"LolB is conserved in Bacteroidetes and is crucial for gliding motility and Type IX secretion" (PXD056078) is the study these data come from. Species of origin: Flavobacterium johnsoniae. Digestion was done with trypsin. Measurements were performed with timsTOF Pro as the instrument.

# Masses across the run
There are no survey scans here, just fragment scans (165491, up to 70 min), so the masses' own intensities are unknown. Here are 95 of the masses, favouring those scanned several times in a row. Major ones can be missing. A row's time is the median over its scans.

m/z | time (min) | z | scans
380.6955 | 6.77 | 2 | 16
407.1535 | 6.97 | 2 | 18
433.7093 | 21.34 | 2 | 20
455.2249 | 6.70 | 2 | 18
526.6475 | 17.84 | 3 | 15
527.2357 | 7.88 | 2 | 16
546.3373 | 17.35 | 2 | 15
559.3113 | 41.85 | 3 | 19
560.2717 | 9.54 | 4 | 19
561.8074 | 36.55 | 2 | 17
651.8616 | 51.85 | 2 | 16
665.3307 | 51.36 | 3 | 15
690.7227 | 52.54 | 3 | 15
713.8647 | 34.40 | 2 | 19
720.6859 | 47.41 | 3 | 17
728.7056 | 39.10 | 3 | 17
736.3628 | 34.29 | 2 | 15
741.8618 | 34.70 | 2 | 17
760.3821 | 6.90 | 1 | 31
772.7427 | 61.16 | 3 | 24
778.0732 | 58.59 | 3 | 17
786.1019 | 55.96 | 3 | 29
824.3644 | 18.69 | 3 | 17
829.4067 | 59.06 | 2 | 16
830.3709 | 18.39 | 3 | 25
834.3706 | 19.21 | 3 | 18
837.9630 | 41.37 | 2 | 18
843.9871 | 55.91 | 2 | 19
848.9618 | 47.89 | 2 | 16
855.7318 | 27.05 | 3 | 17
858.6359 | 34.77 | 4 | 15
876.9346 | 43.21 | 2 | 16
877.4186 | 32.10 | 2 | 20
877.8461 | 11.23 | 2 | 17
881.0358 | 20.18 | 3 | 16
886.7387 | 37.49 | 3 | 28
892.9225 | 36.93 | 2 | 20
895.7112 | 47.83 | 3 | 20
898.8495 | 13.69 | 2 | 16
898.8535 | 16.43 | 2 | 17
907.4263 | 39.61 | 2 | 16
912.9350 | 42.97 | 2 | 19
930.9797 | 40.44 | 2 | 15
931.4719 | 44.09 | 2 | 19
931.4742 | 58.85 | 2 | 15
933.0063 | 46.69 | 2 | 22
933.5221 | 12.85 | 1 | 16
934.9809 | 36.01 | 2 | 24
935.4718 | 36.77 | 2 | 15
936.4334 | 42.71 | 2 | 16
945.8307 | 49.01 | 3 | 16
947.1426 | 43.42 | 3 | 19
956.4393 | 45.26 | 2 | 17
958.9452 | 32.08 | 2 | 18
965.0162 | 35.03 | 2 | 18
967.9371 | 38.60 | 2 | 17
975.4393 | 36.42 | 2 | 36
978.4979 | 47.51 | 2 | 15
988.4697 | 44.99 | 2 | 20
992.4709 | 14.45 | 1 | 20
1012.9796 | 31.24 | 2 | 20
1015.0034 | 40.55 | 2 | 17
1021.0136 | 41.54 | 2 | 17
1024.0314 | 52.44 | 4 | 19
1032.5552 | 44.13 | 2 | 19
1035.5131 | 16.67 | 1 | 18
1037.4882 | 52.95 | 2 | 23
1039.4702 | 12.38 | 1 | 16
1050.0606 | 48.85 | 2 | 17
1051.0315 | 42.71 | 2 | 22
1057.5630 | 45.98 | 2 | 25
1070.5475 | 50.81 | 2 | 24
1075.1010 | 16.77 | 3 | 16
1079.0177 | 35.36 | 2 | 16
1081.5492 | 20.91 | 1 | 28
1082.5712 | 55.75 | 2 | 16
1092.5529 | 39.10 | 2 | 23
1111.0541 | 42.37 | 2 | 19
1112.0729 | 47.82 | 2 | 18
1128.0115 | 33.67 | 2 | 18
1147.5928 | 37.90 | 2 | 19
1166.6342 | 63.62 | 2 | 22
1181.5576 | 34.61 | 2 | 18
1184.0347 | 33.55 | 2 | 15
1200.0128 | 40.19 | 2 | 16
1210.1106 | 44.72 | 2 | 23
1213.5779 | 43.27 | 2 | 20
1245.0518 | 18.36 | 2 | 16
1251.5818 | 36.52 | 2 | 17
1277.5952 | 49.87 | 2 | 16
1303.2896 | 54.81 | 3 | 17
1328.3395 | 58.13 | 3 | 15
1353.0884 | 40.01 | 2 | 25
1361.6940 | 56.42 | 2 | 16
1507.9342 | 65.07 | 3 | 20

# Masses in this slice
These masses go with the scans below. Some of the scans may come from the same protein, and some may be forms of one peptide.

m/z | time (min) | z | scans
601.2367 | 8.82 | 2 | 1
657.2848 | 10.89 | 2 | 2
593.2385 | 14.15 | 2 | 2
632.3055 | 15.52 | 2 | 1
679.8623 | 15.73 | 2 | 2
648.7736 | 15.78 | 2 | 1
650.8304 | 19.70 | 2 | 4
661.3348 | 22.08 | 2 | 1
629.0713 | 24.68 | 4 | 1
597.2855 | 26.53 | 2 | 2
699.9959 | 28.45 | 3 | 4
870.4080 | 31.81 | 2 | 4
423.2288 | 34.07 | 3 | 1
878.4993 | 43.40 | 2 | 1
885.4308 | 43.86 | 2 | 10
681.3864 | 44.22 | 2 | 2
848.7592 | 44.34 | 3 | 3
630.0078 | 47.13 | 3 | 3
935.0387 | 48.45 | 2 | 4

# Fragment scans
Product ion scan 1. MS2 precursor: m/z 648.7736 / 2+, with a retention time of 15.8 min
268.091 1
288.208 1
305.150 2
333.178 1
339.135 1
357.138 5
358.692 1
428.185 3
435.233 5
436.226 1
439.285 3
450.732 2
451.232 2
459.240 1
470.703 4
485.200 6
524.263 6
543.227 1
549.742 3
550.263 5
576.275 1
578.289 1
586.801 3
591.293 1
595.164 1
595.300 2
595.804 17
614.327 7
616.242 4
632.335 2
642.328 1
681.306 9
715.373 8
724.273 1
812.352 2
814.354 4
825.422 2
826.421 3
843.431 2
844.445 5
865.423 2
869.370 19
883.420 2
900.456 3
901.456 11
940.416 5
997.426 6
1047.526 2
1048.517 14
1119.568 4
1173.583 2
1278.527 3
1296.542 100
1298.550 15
Sequence: (-17.03)-QSTGAGMMDC(+57.02)KK
Match probability: 99%
Next best: none in contention
From: Elongation factor Ts (tsf, A5FJI4)
Explained peaks:
p 1296.54
y7 869.37
y5 681.31
b6 485.20
y9 997.43
y3 435.23
b4 357.14
y8 940.42
y4 550.26
b7 616.24
y8^2 470.70
y10^2 549.74
b5 428.19
y6 812.35
b4-18 339.14

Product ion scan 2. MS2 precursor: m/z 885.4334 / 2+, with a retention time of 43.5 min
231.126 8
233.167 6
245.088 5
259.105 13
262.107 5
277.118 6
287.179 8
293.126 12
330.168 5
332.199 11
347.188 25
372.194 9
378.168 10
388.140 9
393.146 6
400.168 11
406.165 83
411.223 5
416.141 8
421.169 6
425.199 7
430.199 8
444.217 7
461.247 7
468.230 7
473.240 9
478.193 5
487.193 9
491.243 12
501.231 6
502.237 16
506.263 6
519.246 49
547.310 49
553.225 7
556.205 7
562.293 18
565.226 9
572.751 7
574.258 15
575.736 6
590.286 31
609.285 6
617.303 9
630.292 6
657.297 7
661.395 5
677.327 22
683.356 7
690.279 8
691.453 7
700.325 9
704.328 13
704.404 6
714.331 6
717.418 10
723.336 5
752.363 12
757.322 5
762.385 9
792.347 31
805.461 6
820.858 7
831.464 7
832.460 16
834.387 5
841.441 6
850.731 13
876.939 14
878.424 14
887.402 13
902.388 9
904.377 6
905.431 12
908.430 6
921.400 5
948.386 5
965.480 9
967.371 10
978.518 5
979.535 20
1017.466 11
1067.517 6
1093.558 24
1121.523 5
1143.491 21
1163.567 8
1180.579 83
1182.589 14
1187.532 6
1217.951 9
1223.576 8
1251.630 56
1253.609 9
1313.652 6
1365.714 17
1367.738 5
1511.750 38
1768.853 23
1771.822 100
Sequence: EEFLASDFNGITVAEK
Match probability: 99%
Next best: none in contention
From: Elongation factor Ts (tsf, A5FJI4)
Explained peaks:
y11 1180.58
b3 406.17
y12 1251.63
b4 519.25
y5 547.31
y14 1511.75
b5 590.29
b7 792.35
y3 347.19
y10 1093.56
b6 677.33
a5 562.29
p-17^2 876.94
int. FLA 332.20
a3 378.17
y7 717.42
y12-18^2 617.30
y11-17 1163.57
b11 1223.58
y8 831.46
b4-18 501.23
int. EF 277.12
y9 978.52
b8-18 921.40
y3-17 330.17

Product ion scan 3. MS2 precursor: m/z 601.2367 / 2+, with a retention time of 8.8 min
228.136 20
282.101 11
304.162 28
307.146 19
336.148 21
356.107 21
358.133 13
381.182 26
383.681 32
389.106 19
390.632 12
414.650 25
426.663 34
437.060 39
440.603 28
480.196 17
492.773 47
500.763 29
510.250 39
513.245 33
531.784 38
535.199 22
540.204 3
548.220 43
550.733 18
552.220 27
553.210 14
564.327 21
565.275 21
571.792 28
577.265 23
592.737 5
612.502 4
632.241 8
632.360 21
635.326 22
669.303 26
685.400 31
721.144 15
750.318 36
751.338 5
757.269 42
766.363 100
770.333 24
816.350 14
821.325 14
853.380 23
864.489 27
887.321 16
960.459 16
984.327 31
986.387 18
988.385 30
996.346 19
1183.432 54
Sequence: QSTGAGM(+15.99)MDC(+57.02)K
Match probability: 90%
Next best: none in contention
From: Elongation factor Ts (tsf, A5FJI4)
Explained peaks:
y6 757.27
y7^2 414.65
y4-18 535.20
y2 307.15
y9 986.39
y8-64 821.33
y4 553.21
b7-17 632.24

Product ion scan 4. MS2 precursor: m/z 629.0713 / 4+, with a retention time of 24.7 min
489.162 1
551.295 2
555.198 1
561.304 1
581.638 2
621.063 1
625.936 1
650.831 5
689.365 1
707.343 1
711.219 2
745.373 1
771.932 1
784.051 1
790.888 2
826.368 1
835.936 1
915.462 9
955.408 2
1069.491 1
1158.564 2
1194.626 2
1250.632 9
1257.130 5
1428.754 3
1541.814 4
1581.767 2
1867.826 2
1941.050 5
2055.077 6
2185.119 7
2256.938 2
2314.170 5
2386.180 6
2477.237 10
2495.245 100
Sequence: QAEEDAKAELKAEGKPEQIWDK
Match probability: 99%
Next best: none in contention
From: Elongation factor Ts (tsf, A5FJI4)
Explained peaks:
y7 915.46
y19 2185.12
p^2 1257.13
y20 2314.17
y17 1941.05
y11^2 650.83
y13 1541.81
y12 1428.75
b9-17 955.41
b15-17 1581.77
b13^2 707.34
b8-17 826.37
y14^2 835.94
y4 561.30
b5-18 555.20
y5 689.37

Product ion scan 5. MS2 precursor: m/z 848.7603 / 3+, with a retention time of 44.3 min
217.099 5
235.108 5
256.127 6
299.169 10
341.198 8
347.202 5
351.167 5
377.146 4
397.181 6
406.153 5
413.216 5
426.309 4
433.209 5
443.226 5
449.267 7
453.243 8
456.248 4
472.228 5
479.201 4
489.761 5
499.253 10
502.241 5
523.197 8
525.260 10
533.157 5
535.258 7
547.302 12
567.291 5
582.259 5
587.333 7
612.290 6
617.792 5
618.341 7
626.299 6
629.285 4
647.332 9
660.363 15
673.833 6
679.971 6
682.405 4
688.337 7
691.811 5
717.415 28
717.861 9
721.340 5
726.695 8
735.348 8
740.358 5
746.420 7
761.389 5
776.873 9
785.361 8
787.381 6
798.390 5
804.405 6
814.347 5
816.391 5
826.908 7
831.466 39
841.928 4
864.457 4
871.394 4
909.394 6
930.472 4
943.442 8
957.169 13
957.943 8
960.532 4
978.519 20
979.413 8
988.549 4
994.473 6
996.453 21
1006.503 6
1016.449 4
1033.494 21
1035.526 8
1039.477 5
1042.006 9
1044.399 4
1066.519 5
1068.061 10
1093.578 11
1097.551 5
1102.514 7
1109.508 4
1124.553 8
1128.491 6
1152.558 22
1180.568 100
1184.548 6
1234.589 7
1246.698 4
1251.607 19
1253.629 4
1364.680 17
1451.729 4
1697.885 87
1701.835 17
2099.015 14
Against scan 2, the neutral mass is about 774.41 Da heavier. Recurring here: that scan's y5, y7, y8, y9 and y12. Shifted by that mass: scan 2's b3 to 1180.57 (b10 here), b5 to 1364.68 (b12 here), b6 to 1451.73 (b13 here).
Sequence: AINFSNKEEFLASDFNGITVAEK
Match probability: 99%
Next best: none in contention
From: Elongation factor Ts (tsf, A5FJI4)
Explained peaks:
b10 1180.57
y8 831.47
y7 717.42
b9 1033.49
y9 978.52
y12 1251.61
b12 1364.68
b19 2099.02
y5 547.30
b3 299.17
b11^2 647.33
b13-17^2 717.86
y12-17 1234.59
y18^2 1006.50
y21^3 787.38
b12-18^2 673.83
y12-17^2 617.79
y9^2 489.76
b13 1451.73
b9-17 1016.45
int. DFN 377.15
y9-18 960.53

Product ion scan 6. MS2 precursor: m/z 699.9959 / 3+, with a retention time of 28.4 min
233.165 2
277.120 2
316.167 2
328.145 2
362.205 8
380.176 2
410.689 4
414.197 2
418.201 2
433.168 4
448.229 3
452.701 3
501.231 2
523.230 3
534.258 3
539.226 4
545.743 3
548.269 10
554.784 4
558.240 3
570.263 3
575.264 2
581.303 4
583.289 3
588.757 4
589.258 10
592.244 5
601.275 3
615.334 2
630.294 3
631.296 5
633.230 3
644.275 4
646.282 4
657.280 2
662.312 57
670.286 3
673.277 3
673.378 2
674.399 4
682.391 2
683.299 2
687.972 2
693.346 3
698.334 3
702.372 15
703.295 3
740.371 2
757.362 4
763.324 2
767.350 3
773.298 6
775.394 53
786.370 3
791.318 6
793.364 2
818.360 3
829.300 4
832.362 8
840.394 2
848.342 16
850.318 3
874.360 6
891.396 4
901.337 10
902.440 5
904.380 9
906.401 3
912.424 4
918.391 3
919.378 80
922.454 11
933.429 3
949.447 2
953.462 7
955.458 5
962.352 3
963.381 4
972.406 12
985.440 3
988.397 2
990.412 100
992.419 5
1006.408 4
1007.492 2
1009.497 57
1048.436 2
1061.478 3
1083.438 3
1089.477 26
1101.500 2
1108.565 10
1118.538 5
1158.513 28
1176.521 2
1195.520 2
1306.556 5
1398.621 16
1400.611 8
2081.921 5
Sequence: SDRESSEGAAVSFINADNTK
Match probability: 99%
Next best: none in contention
From: Elongation factor Ts (tsf, A5FJI4)
Explained peaks:
b10 990.41
b9 919.38
y9 1009.50
y6 662.31
y7 775.39
b12-18 1158.51
b11 1089.48
b8 848.34
b10-18 972.41
y8 922.45
y5 548.27
y10 1108.57
y3 362.21
b7 791.32
b7-18 773.30
b13-17 1306.56
y10^2 554.78
b12^2 588.76
b6-18 644.28
y11-18^2 581.30
b15-17^2 767.35
a7 763.32
int. INAD 414.20
b12 1176.52

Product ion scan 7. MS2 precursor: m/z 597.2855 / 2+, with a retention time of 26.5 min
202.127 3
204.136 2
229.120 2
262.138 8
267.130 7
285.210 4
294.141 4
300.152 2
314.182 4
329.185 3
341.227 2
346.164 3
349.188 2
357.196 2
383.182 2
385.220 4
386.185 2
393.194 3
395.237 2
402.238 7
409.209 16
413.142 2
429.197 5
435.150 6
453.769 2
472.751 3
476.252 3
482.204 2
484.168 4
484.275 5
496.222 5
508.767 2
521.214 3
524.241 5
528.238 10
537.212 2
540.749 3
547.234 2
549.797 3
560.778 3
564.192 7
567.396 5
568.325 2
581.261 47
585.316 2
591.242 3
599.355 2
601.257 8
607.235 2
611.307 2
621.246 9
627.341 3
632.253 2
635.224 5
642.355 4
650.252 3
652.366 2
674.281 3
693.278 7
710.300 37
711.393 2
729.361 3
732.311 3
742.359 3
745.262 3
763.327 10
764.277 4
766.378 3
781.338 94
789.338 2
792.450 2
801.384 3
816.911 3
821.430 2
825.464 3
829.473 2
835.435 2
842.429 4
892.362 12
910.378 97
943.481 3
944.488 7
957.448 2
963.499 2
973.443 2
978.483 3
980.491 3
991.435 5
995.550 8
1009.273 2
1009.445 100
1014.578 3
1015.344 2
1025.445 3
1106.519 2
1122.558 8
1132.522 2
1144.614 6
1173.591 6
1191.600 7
Sequence: ALVEAEGDFDK
Match probability: 99%
Next best: none in contention
From: Elongation factor Ts (tsf, A5FJI4)
Explained peaks:
y9 1009.45
y8 910.38
y7 781.34
y5 581.26
y6 710.30
y3 409.21
y8-18 892.36
y7-18 763.33
y2 262.14
y6-17 693.28
int. GDFD 435.15
y4 524.24
y9-18 991.44
b5 484.28
int. VEAE 429.20
y9-18^2 496.22
int. VE 229.12

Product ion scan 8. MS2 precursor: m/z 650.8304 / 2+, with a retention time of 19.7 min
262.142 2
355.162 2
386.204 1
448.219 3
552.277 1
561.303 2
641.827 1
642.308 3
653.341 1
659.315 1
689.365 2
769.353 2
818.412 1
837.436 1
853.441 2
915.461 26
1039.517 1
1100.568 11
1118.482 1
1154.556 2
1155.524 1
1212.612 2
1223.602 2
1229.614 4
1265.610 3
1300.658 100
Compared with scan 4, the neutral mass is about 1212.61 Da lighter. Shared peaks include that scan's y4, y5 and y7.
Sequence: AEGKPEQIWDK
Match probability: 99%
Next best: none in contention
From: Elongation factor Ts (tsf, A5FJI4)
Explained peaks:
p 1300.66
y7 915.46
y9 1100.57
y10 1229.61
p-17^2 642.31
y3 448.22
b8 853.44
y5 689.37
int. PEQIWD 769.35
b10 1154.56
int. PEQ 355.16
y2 262.14
y4 561.30
y10-17 1212.61
b9 1039.52
y6 818.41
b4 386.20
p-18^2 641.83

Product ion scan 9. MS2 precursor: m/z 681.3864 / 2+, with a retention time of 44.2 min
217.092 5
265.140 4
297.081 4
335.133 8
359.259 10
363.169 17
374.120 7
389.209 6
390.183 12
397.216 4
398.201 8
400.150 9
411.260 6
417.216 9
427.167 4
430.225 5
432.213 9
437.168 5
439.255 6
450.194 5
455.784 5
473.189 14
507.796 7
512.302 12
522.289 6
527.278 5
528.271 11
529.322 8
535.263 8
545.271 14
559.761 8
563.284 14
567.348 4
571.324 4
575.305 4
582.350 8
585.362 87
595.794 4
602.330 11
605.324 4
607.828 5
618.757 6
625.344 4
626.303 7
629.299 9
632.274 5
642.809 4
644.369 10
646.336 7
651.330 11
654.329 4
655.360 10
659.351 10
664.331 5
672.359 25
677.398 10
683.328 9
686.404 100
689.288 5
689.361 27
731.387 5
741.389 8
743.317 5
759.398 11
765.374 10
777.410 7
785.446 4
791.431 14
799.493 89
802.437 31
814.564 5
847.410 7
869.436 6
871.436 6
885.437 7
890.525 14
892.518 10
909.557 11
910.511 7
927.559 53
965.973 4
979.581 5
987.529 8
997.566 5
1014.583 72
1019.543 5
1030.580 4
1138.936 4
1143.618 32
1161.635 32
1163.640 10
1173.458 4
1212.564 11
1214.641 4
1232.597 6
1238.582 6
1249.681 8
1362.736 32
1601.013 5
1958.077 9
Sequence: ISFSQLTPEVIK
Match probability: 99%
Next best: none in contention
From: Elongation factor Ts (tsf, A5FJI4)
Explained peaks:
y6 686.40
y7 799.49
y5 585.36
y9 1014.58
y8 927.56
y10-18 1143.62
y10 1161.64
int. FSQ 363.17
b5 563.28
b5-18 545.27
y8-18 909.56
b7-18 759.40
b6-17 659.35
y3 359.26
b4-18 417.22
y8-17 910.51
b7 777.41
y9^2 507.80
int. PEVI 439.26
y9-17 997.57
y5-18 567.35

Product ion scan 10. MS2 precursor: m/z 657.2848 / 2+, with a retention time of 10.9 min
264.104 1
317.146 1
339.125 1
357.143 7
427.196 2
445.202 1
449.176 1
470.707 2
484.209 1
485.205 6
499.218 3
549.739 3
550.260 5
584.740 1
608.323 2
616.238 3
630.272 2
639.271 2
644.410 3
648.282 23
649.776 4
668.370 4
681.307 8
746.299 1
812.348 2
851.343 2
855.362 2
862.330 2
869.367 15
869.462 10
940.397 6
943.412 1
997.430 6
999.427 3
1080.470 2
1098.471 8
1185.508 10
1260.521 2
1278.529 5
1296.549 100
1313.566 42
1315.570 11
Against scan 1, this peptide measures about 17.02 Da heavier. Recurring here: scan 1's y4, y5, y6, y7, y8, y8^2, y9 and y10^2. Moved by the same mass: that scan's b5 to 445.20.
Sequence: QSTGAGMMDC(+57.02)KK
Match probability: 99%
Next best: none in contention
From: Elongation factor Ts (tsf, A5FJI4)
Explained peaks:
p 1313.57
p-18^2 648.28
y7 869.37
y11 1185.51
y10 1098.47
y5 681.31
b4-17 357.14
y9 997.43
y8 940.40
b6-17 485.21
y4 550.26
y9^2 499.22
y10^2 549.74
b7-17 616.24
y6 812.35
y8^2 470.71
y10-18 1080.47
b5-18 427.20
b5 445.20
y11-17^2 584.74
b8-18 746.30
b3 317.15
b6-18 484.21

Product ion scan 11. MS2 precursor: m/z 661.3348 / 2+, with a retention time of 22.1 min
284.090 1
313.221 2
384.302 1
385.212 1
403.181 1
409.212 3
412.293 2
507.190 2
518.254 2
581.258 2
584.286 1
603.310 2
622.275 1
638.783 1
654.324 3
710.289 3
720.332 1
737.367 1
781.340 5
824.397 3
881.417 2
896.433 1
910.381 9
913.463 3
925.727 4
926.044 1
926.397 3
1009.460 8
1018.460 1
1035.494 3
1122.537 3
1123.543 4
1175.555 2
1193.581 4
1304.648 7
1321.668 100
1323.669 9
Against scan 7, the neutral mass is about 128.10 Da heavier. Recurring here: that scan's y3, y5, y6, y7, y8 and y9.
Sequence: KALVEAEGDFDK
Match probability: 99%
Next best: none in contention
From: Elongation factor Ts (tsf, A5FJI4)
Explained peaks:
p 1321.67
y8 910.38
y9 1009.46
y7 781.34
y11 1193.58
y10 M+1 1123.54
y3 409.21
y6 710.29
y10 1122.54
b9 913.46
b11 1175.56
y5 581.26
b4 412.29
b3 313.22
b9-17 896.43

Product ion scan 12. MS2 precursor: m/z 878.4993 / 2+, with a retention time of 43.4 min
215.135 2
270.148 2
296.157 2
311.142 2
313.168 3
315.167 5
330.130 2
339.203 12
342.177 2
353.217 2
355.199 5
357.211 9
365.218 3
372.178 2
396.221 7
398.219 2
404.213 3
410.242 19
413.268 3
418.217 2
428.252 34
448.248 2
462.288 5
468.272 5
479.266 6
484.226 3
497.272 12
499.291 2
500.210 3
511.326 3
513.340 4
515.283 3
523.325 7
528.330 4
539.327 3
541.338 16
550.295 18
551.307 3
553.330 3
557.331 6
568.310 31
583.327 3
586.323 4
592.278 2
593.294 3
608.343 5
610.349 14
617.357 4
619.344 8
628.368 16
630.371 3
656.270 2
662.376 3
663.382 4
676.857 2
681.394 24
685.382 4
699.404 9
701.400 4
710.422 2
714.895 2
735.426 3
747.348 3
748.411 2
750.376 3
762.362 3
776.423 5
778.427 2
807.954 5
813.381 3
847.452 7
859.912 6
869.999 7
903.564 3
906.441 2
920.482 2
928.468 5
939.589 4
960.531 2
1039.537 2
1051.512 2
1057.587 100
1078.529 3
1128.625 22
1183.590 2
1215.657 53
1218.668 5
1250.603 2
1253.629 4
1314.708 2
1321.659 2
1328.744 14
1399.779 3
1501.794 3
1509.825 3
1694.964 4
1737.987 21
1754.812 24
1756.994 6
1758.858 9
Sequence: AALTAISAPIANAETLTK
Match probability: 99%
Next best: none in contention
From: Elongation factor Ts (tsf, A5FJI4)
Explained peaks:
y10 1057.59
y12 1215.66
b5 428.25
b8-18 681.39
y11 1128.63
b5-18 410.24
b6 541.34
b7 628.37
y13 1328.74
b7-18 610.35
b4-18 339.20
b8 699.40
b4 357.21
y8 847.45
b6-18 523.33
int. PIAN 396.22
p-17^2 870.00
y7 776.42
y4 462.29
y12^2 608.34
a6 513.34
y14 1399.78
y6 662.38
int. APIA 353.22
y9 960.53

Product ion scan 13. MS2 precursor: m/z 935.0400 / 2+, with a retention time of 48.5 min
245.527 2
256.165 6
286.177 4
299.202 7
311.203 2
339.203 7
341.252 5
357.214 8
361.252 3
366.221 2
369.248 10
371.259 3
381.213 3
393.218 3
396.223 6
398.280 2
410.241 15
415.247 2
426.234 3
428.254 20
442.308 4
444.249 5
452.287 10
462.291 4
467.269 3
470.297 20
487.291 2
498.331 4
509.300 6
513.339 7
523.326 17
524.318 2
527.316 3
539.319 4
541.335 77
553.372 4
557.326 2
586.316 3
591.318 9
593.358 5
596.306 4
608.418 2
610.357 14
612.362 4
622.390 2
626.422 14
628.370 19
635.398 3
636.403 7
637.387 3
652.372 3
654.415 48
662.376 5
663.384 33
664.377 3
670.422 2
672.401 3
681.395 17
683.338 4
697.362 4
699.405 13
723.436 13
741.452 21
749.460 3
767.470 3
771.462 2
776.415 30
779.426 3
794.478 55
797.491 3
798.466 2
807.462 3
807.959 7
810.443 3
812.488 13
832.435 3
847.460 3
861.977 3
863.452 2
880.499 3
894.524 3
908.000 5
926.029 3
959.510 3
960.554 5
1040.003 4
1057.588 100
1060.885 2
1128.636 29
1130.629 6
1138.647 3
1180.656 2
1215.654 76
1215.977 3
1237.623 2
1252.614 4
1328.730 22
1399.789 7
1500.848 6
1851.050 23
Compared with scan 12, the neutral mass is about 113.08 Da heavier. Shared peaks include scan 12's y6, y7, y8, y10, y11, y12, y13 and y14. Moved by the same mass: that scan's b4 to 470.30 (b5 here), b5 to 541.34 (b6 here), b6 to 654.42 (b7 here), b7 to 741.45 (b8 here), b8 to 812.49 (b9 here).
Sequence: IAALTAISAPIANAETLTK
Match probability: 99%
Next best: none in contention
From: Elongation factor Ts (tsf, A5FJI4)
Explained peaks:
y10 1057.59
b6 541.34
y12 1215.65
b9-18 794.48
b7 654.42
y7 776.42
y11 1128.64
y13 1328.73
b8 741.45
b5 470.30
b6-18 523.33
a7 626.42
b9 812.49
b8-18 723.44
b4 369.25
b5-18 452.29
int. AALT 357.21
b7-18 636.40
y14 1399.79
a6 513.34
b3 256.17
y15 1500.85
int. PIAN 396.22
a4 341.25
y6 662.38
y9 960.55
int. ALT 286.18
int. PIANAE 596.31
y4 462.29
y8 847.46
p-18^2 926.03
y16^2 807.46
y16-18^2 798.47

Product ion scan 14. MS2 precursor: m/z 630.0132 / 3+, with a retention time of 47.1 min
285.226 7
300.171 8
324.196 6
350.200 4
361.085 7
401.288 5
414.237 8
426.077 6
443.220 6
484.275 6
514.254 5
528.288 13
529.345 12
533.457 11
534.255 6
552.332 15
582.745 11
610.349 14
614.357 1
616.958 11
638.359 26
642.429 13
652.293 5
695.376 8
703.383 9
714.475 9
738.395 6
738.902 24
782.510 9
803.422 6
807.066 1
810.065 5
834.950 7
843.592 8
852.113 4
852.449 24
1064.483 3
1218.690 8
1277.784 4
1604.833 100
Relative to scan 7, this peptide measures about 694.46 Da heavier. The peaks in common include scan 7's b5. Moved by the same mass: scan 7's y4 to 1218.69 (y10 here), y8 to 1604.83 (y14 here).
Sequence: ALVEAEGDFDKAIQILR
Match probability: 99%
Next best: none in contention
From: Elongation factor Ts (tsf, A5FJI4)
Explained peaks:
y14 1604.83
y11^2 638.36
y15^2 852.45
y9^2 552.33
y5 642.43
y4 529.35
y10 1218.69
b5 484.28
y13^2 738.40
y3 401.29

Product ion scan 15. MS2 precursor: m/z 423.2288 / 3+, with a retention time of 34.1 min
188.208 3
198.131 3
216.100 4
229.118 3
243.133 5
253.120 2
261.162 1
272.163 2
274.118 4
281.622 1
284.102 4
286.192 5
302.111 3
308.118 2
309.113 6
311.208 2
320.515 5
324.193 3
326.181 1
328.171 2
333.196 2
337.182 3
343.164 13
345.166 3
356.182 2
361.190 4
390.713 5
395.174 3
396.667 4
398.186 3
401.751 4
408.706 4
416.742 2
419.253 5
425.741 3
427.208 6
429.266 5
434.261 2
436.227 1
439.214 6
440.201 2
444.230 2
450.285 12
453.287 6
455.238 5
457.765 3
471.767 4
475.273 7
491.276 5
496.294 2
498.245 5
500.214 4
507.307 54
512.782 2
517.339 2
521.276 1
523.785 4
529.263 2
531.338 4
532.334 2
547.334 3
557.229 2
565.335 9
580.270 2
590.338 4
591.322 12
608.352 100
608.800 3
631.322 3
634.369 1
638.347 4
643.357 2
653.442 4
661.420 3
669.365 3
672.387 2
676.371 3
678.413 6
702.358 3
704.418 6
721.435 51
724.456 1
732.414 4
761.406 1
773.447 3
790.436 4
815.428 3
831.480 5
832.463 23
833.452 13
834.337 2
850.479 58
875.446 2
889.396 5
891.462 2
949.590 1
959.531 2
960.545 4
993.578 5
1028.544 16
Sequence: GFNVEITGFKR
Match probability: 99%
Next best: none in contention
From: Elongation factor Ts (tsf, A5FJI4)
Explained peaks:
y5 608.35
y7 850.48
y4 507.31
y6 721.44
y7-18 832.46
int. NVE 343.16
y7-17 833.45
y3 450.29
y5-17 591.32
y8^2 475.27
y6-17 704.42
y2-17 286.19
int. EI 243.13
y5-18 590.34
y9-17^2 523.79
int. FNV 361.19
b3-17 302.11
y7^2 425.74
int. VE 229.12
int. ITG 272.16
y7-18^2 416.74

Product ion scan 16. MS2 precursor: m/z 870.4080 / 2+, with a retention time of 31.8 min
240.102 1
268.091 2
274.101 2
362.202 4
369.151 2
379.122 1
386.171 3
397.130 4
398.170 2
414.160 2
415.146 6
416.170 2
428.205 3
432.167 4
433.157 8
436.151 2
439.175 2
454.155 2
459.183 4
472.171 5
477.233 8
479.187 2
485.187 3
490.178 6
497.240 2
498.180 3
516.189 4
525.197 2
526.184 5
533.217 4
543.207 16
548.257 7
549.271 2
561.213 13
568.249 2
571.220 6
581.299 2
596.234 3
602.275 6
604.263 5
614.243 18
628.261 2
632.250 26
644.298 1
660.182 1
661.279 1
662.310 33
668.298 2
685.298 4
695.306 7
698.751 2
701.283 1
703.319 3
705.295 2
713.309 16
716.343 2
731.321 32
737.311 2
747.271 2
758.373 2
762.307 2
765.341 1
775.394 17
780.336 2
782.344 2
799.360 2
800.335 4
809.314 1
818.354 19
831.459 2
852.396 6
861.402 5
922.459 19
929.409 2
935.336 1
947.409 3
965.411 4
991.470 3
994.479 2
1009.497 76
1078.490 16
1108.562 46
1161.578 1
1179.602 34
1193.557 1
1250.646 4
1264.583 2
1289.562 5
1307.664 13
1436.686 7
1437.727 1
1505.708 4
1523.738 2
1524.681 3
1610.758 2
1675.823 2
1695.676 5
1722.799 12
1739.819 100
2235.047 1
Relative to scan 6, the neutral mass is about 358.16 Da lighter. Recurring here: scan 6's y3, y5, y6, y7, y8, y9 and y10. Moved by the same mass: scan 6's b7 to 433.16 (b4 here), b8 to 490.18 (b5 here), b9 to 561.21 (b6 here), b10 to 632.25 (b7 here), b11 to 731.32 (b8 here).
Sequence: ESSEGAAVSFINADNTK
Match probability: 99%
Next best: none in contention
From: Elongation factor Ts (tsf, A5FJI4)
Explained peaks:
y9 1009.50
y10 1108.56
y11 1179.60
y6 662.31
b8 731.32
b7 632.25
y8 922.46
b9 818.35
b7-18 614.24
y7 775.39
b11 1078.49
b6-18 543.21
b8-18 713.31
y13 1307.66
b6 561.21
b4 433.16
y4 477.23
y14 1436.69
y5 548.26
b4-18 415.15
b5 490.18
p-18^2 861.40
b5-18 472.17
y12 1250.65
b9-18 800.34
y3 362.20
b10 965.41
y15-18 1505.71
a6 533.22
y9-18 991.47
b10-18 947.41
y16 1610.76
y15 1523.74
y7-17 758.37
y11-18^2 581.30
int. SEG 274.10
y6-18 644.30
y11-18 1161.58

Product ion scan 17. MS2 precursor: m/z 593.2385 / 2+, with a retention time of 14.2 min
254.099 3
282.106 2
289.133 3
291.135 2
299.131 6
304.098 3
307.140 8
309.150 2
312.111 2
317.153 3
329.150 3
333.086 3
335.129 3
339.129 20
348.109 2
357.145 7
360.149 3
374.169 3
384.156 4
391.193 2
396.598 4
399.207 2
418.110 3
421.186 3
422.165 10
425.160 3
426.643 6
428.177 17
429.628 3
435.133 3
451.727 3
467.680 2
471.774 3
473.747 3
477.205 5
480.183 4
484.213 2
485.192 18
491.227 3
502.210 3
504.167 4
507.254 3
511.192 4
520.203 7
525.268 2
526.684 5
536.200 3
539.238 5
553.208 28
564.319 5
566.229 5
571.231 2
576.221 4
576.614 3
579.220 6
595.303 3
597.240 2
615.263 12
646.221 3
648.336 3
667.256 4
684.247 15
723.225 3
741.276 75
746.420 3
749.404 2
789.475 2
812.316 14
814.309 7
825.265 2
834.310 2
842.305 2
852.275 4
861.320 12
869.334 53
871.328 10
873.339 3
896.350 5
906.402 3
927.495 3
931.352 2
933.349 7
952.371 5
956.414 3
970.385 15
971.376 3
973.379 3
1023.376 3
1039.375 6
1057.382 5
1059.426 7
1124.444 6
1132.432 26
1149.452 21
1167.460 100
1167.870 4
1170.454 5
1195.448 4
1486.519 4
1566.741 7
Relative to scan 3, the neutral mass is about 16.00 Da lighter. Recurring here: that scan's y2 and y4. Moved by the same mass: scan 3's y6 to 741.28, y9 to 970.39.
Sequence: QSTGAGMMDC(+57.02)K
Match probability: 99%
Next best: none in contention
From: Elongation factor Ts (tsf, A5FJI4)
Explained peaks:
y6 741.28
y8 869.33
y4 553.21
b6-17 485.19
b5-17 428.18
y5 684.25
y9 970.39
y7 812.32
b9-18 861.32
b7-18 615.26
y3 422.17
y2 307.14
b4-17 357.15
y10-18^2 520.20
b10 1039.38
b3-18 299.13
y9-18 952.37
b4 374.17
y2-18 289.13
b6-18 484.21

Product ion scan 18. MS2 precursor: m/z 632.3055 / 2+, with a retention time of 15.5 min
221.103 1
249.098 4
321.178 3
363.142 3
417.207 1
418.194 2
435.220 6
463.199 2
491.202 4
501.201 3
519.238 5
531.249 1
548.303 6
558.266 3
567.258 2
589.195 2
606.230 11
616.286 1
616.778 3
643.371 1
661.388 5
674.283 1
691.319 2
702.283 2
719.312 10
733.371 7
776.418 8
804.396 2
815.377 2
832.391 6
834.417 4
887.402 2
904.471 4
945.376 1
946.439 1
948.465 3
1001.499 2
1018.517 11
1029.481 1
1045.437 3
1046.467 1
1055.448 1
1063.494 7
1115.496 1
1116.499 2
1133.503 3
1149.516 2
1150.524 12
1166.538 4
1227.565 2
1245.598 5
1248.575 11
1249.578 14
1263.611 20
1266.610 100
Sequence: ISDNTTLDQEK
Match probability: 90%
Next best: none in contention
From: Elongation factor Ts (tsf, A5FJI4)
Explained peaks:
p 1263.61
y10 1150.52
y9 1063.49
y6 733.37
y4 519.24
y7 834.42
y8 948.47
y10-17 1133.50
y10-17^2 567.26
y9-17 1046.47
b5 531.25

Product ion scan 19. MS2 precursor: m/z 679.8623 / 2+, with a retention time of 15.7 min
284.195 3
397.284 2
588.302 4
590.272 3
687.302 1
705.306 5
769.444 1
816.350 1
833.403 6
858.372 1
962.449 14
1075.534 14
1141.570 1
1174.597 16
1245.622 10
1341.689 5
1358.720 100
Sequence: IAVIEKDNEEAK
Match probability: 99%
Next best: none in contention
From: Elongation factor Ts (tsf, A5FJI4)
Explained peaks:
p 1358.72
y10 1174.60
y9 1075.53
y8 962.45
y11 1245.62
y7 833.40
y6 705.31
b3 284.20
y5 590.27
b4 397.28
y6-18 687.30
b7 769.44
b10 1141.57

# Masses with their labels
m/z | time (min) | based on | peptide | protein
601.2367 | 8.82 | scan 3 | QSTGAGM(+15.99)MDC(+57.02)K | tsf
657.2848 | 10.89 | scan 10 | QSTGAGMMDC(+57.02)KK | tsf
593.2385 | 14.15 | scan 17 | QSTGAGMMDC(+57.02)K | tsf
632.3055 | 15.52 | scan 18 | ISDNTTLDQEK | tsf
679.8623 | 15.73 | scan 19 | IAVIEKDNEEAK | tsf
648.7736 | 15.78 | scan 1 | (-17.03)-QSTGAGMMDC(+57.02)KK | tsf
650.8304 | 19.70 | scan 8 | AEGKPEQIWDK | tsf
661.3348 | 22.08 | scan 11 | KALVEAEGDFDK | tsf
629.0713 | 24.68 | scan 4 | QAEEDAKAELKAEGKPEQIWDK | tsf
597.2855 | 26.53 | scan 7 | ALVEAEGDFDK | tsf
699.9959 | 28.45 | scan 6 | SDRESSEGAAVSFINADNTK | tsf
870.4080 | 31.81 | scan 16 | ESSEGAAVSFINADNTK | tsf
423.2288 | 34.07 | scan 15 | GFNVEITGFKR | tsf
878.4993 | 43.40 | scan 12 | AALTAISAPIANAETLTK | tsf
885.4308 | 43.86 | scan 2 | EEFLASDFNGITVAEK | tsf
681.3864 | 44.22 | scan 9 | ISFSQLTPEVIK | tsf
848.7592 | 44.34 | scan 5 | AINFSNKEEFLASDFNGITVAEK | tsf
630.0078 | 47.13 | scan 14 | ALVEAEGDFDKAIQILR | tsf
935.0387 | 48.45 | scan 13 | IAALTAISAPIANAETLTK | tsf

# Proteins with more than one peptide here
- Scans 1, 2, 3, 4, 5, 6, 7, 8, 9, 10, 11, 12, 13, 14, 15, 16, 17, 18 and 19: 17 peptides of Elongation factor Ts (tsf, A5FJI4). These scans cover residues 14-42, 53-72, 102-124, 158-176, 208-219, 232-265, 275-285 and 306-316 of its 320 residues.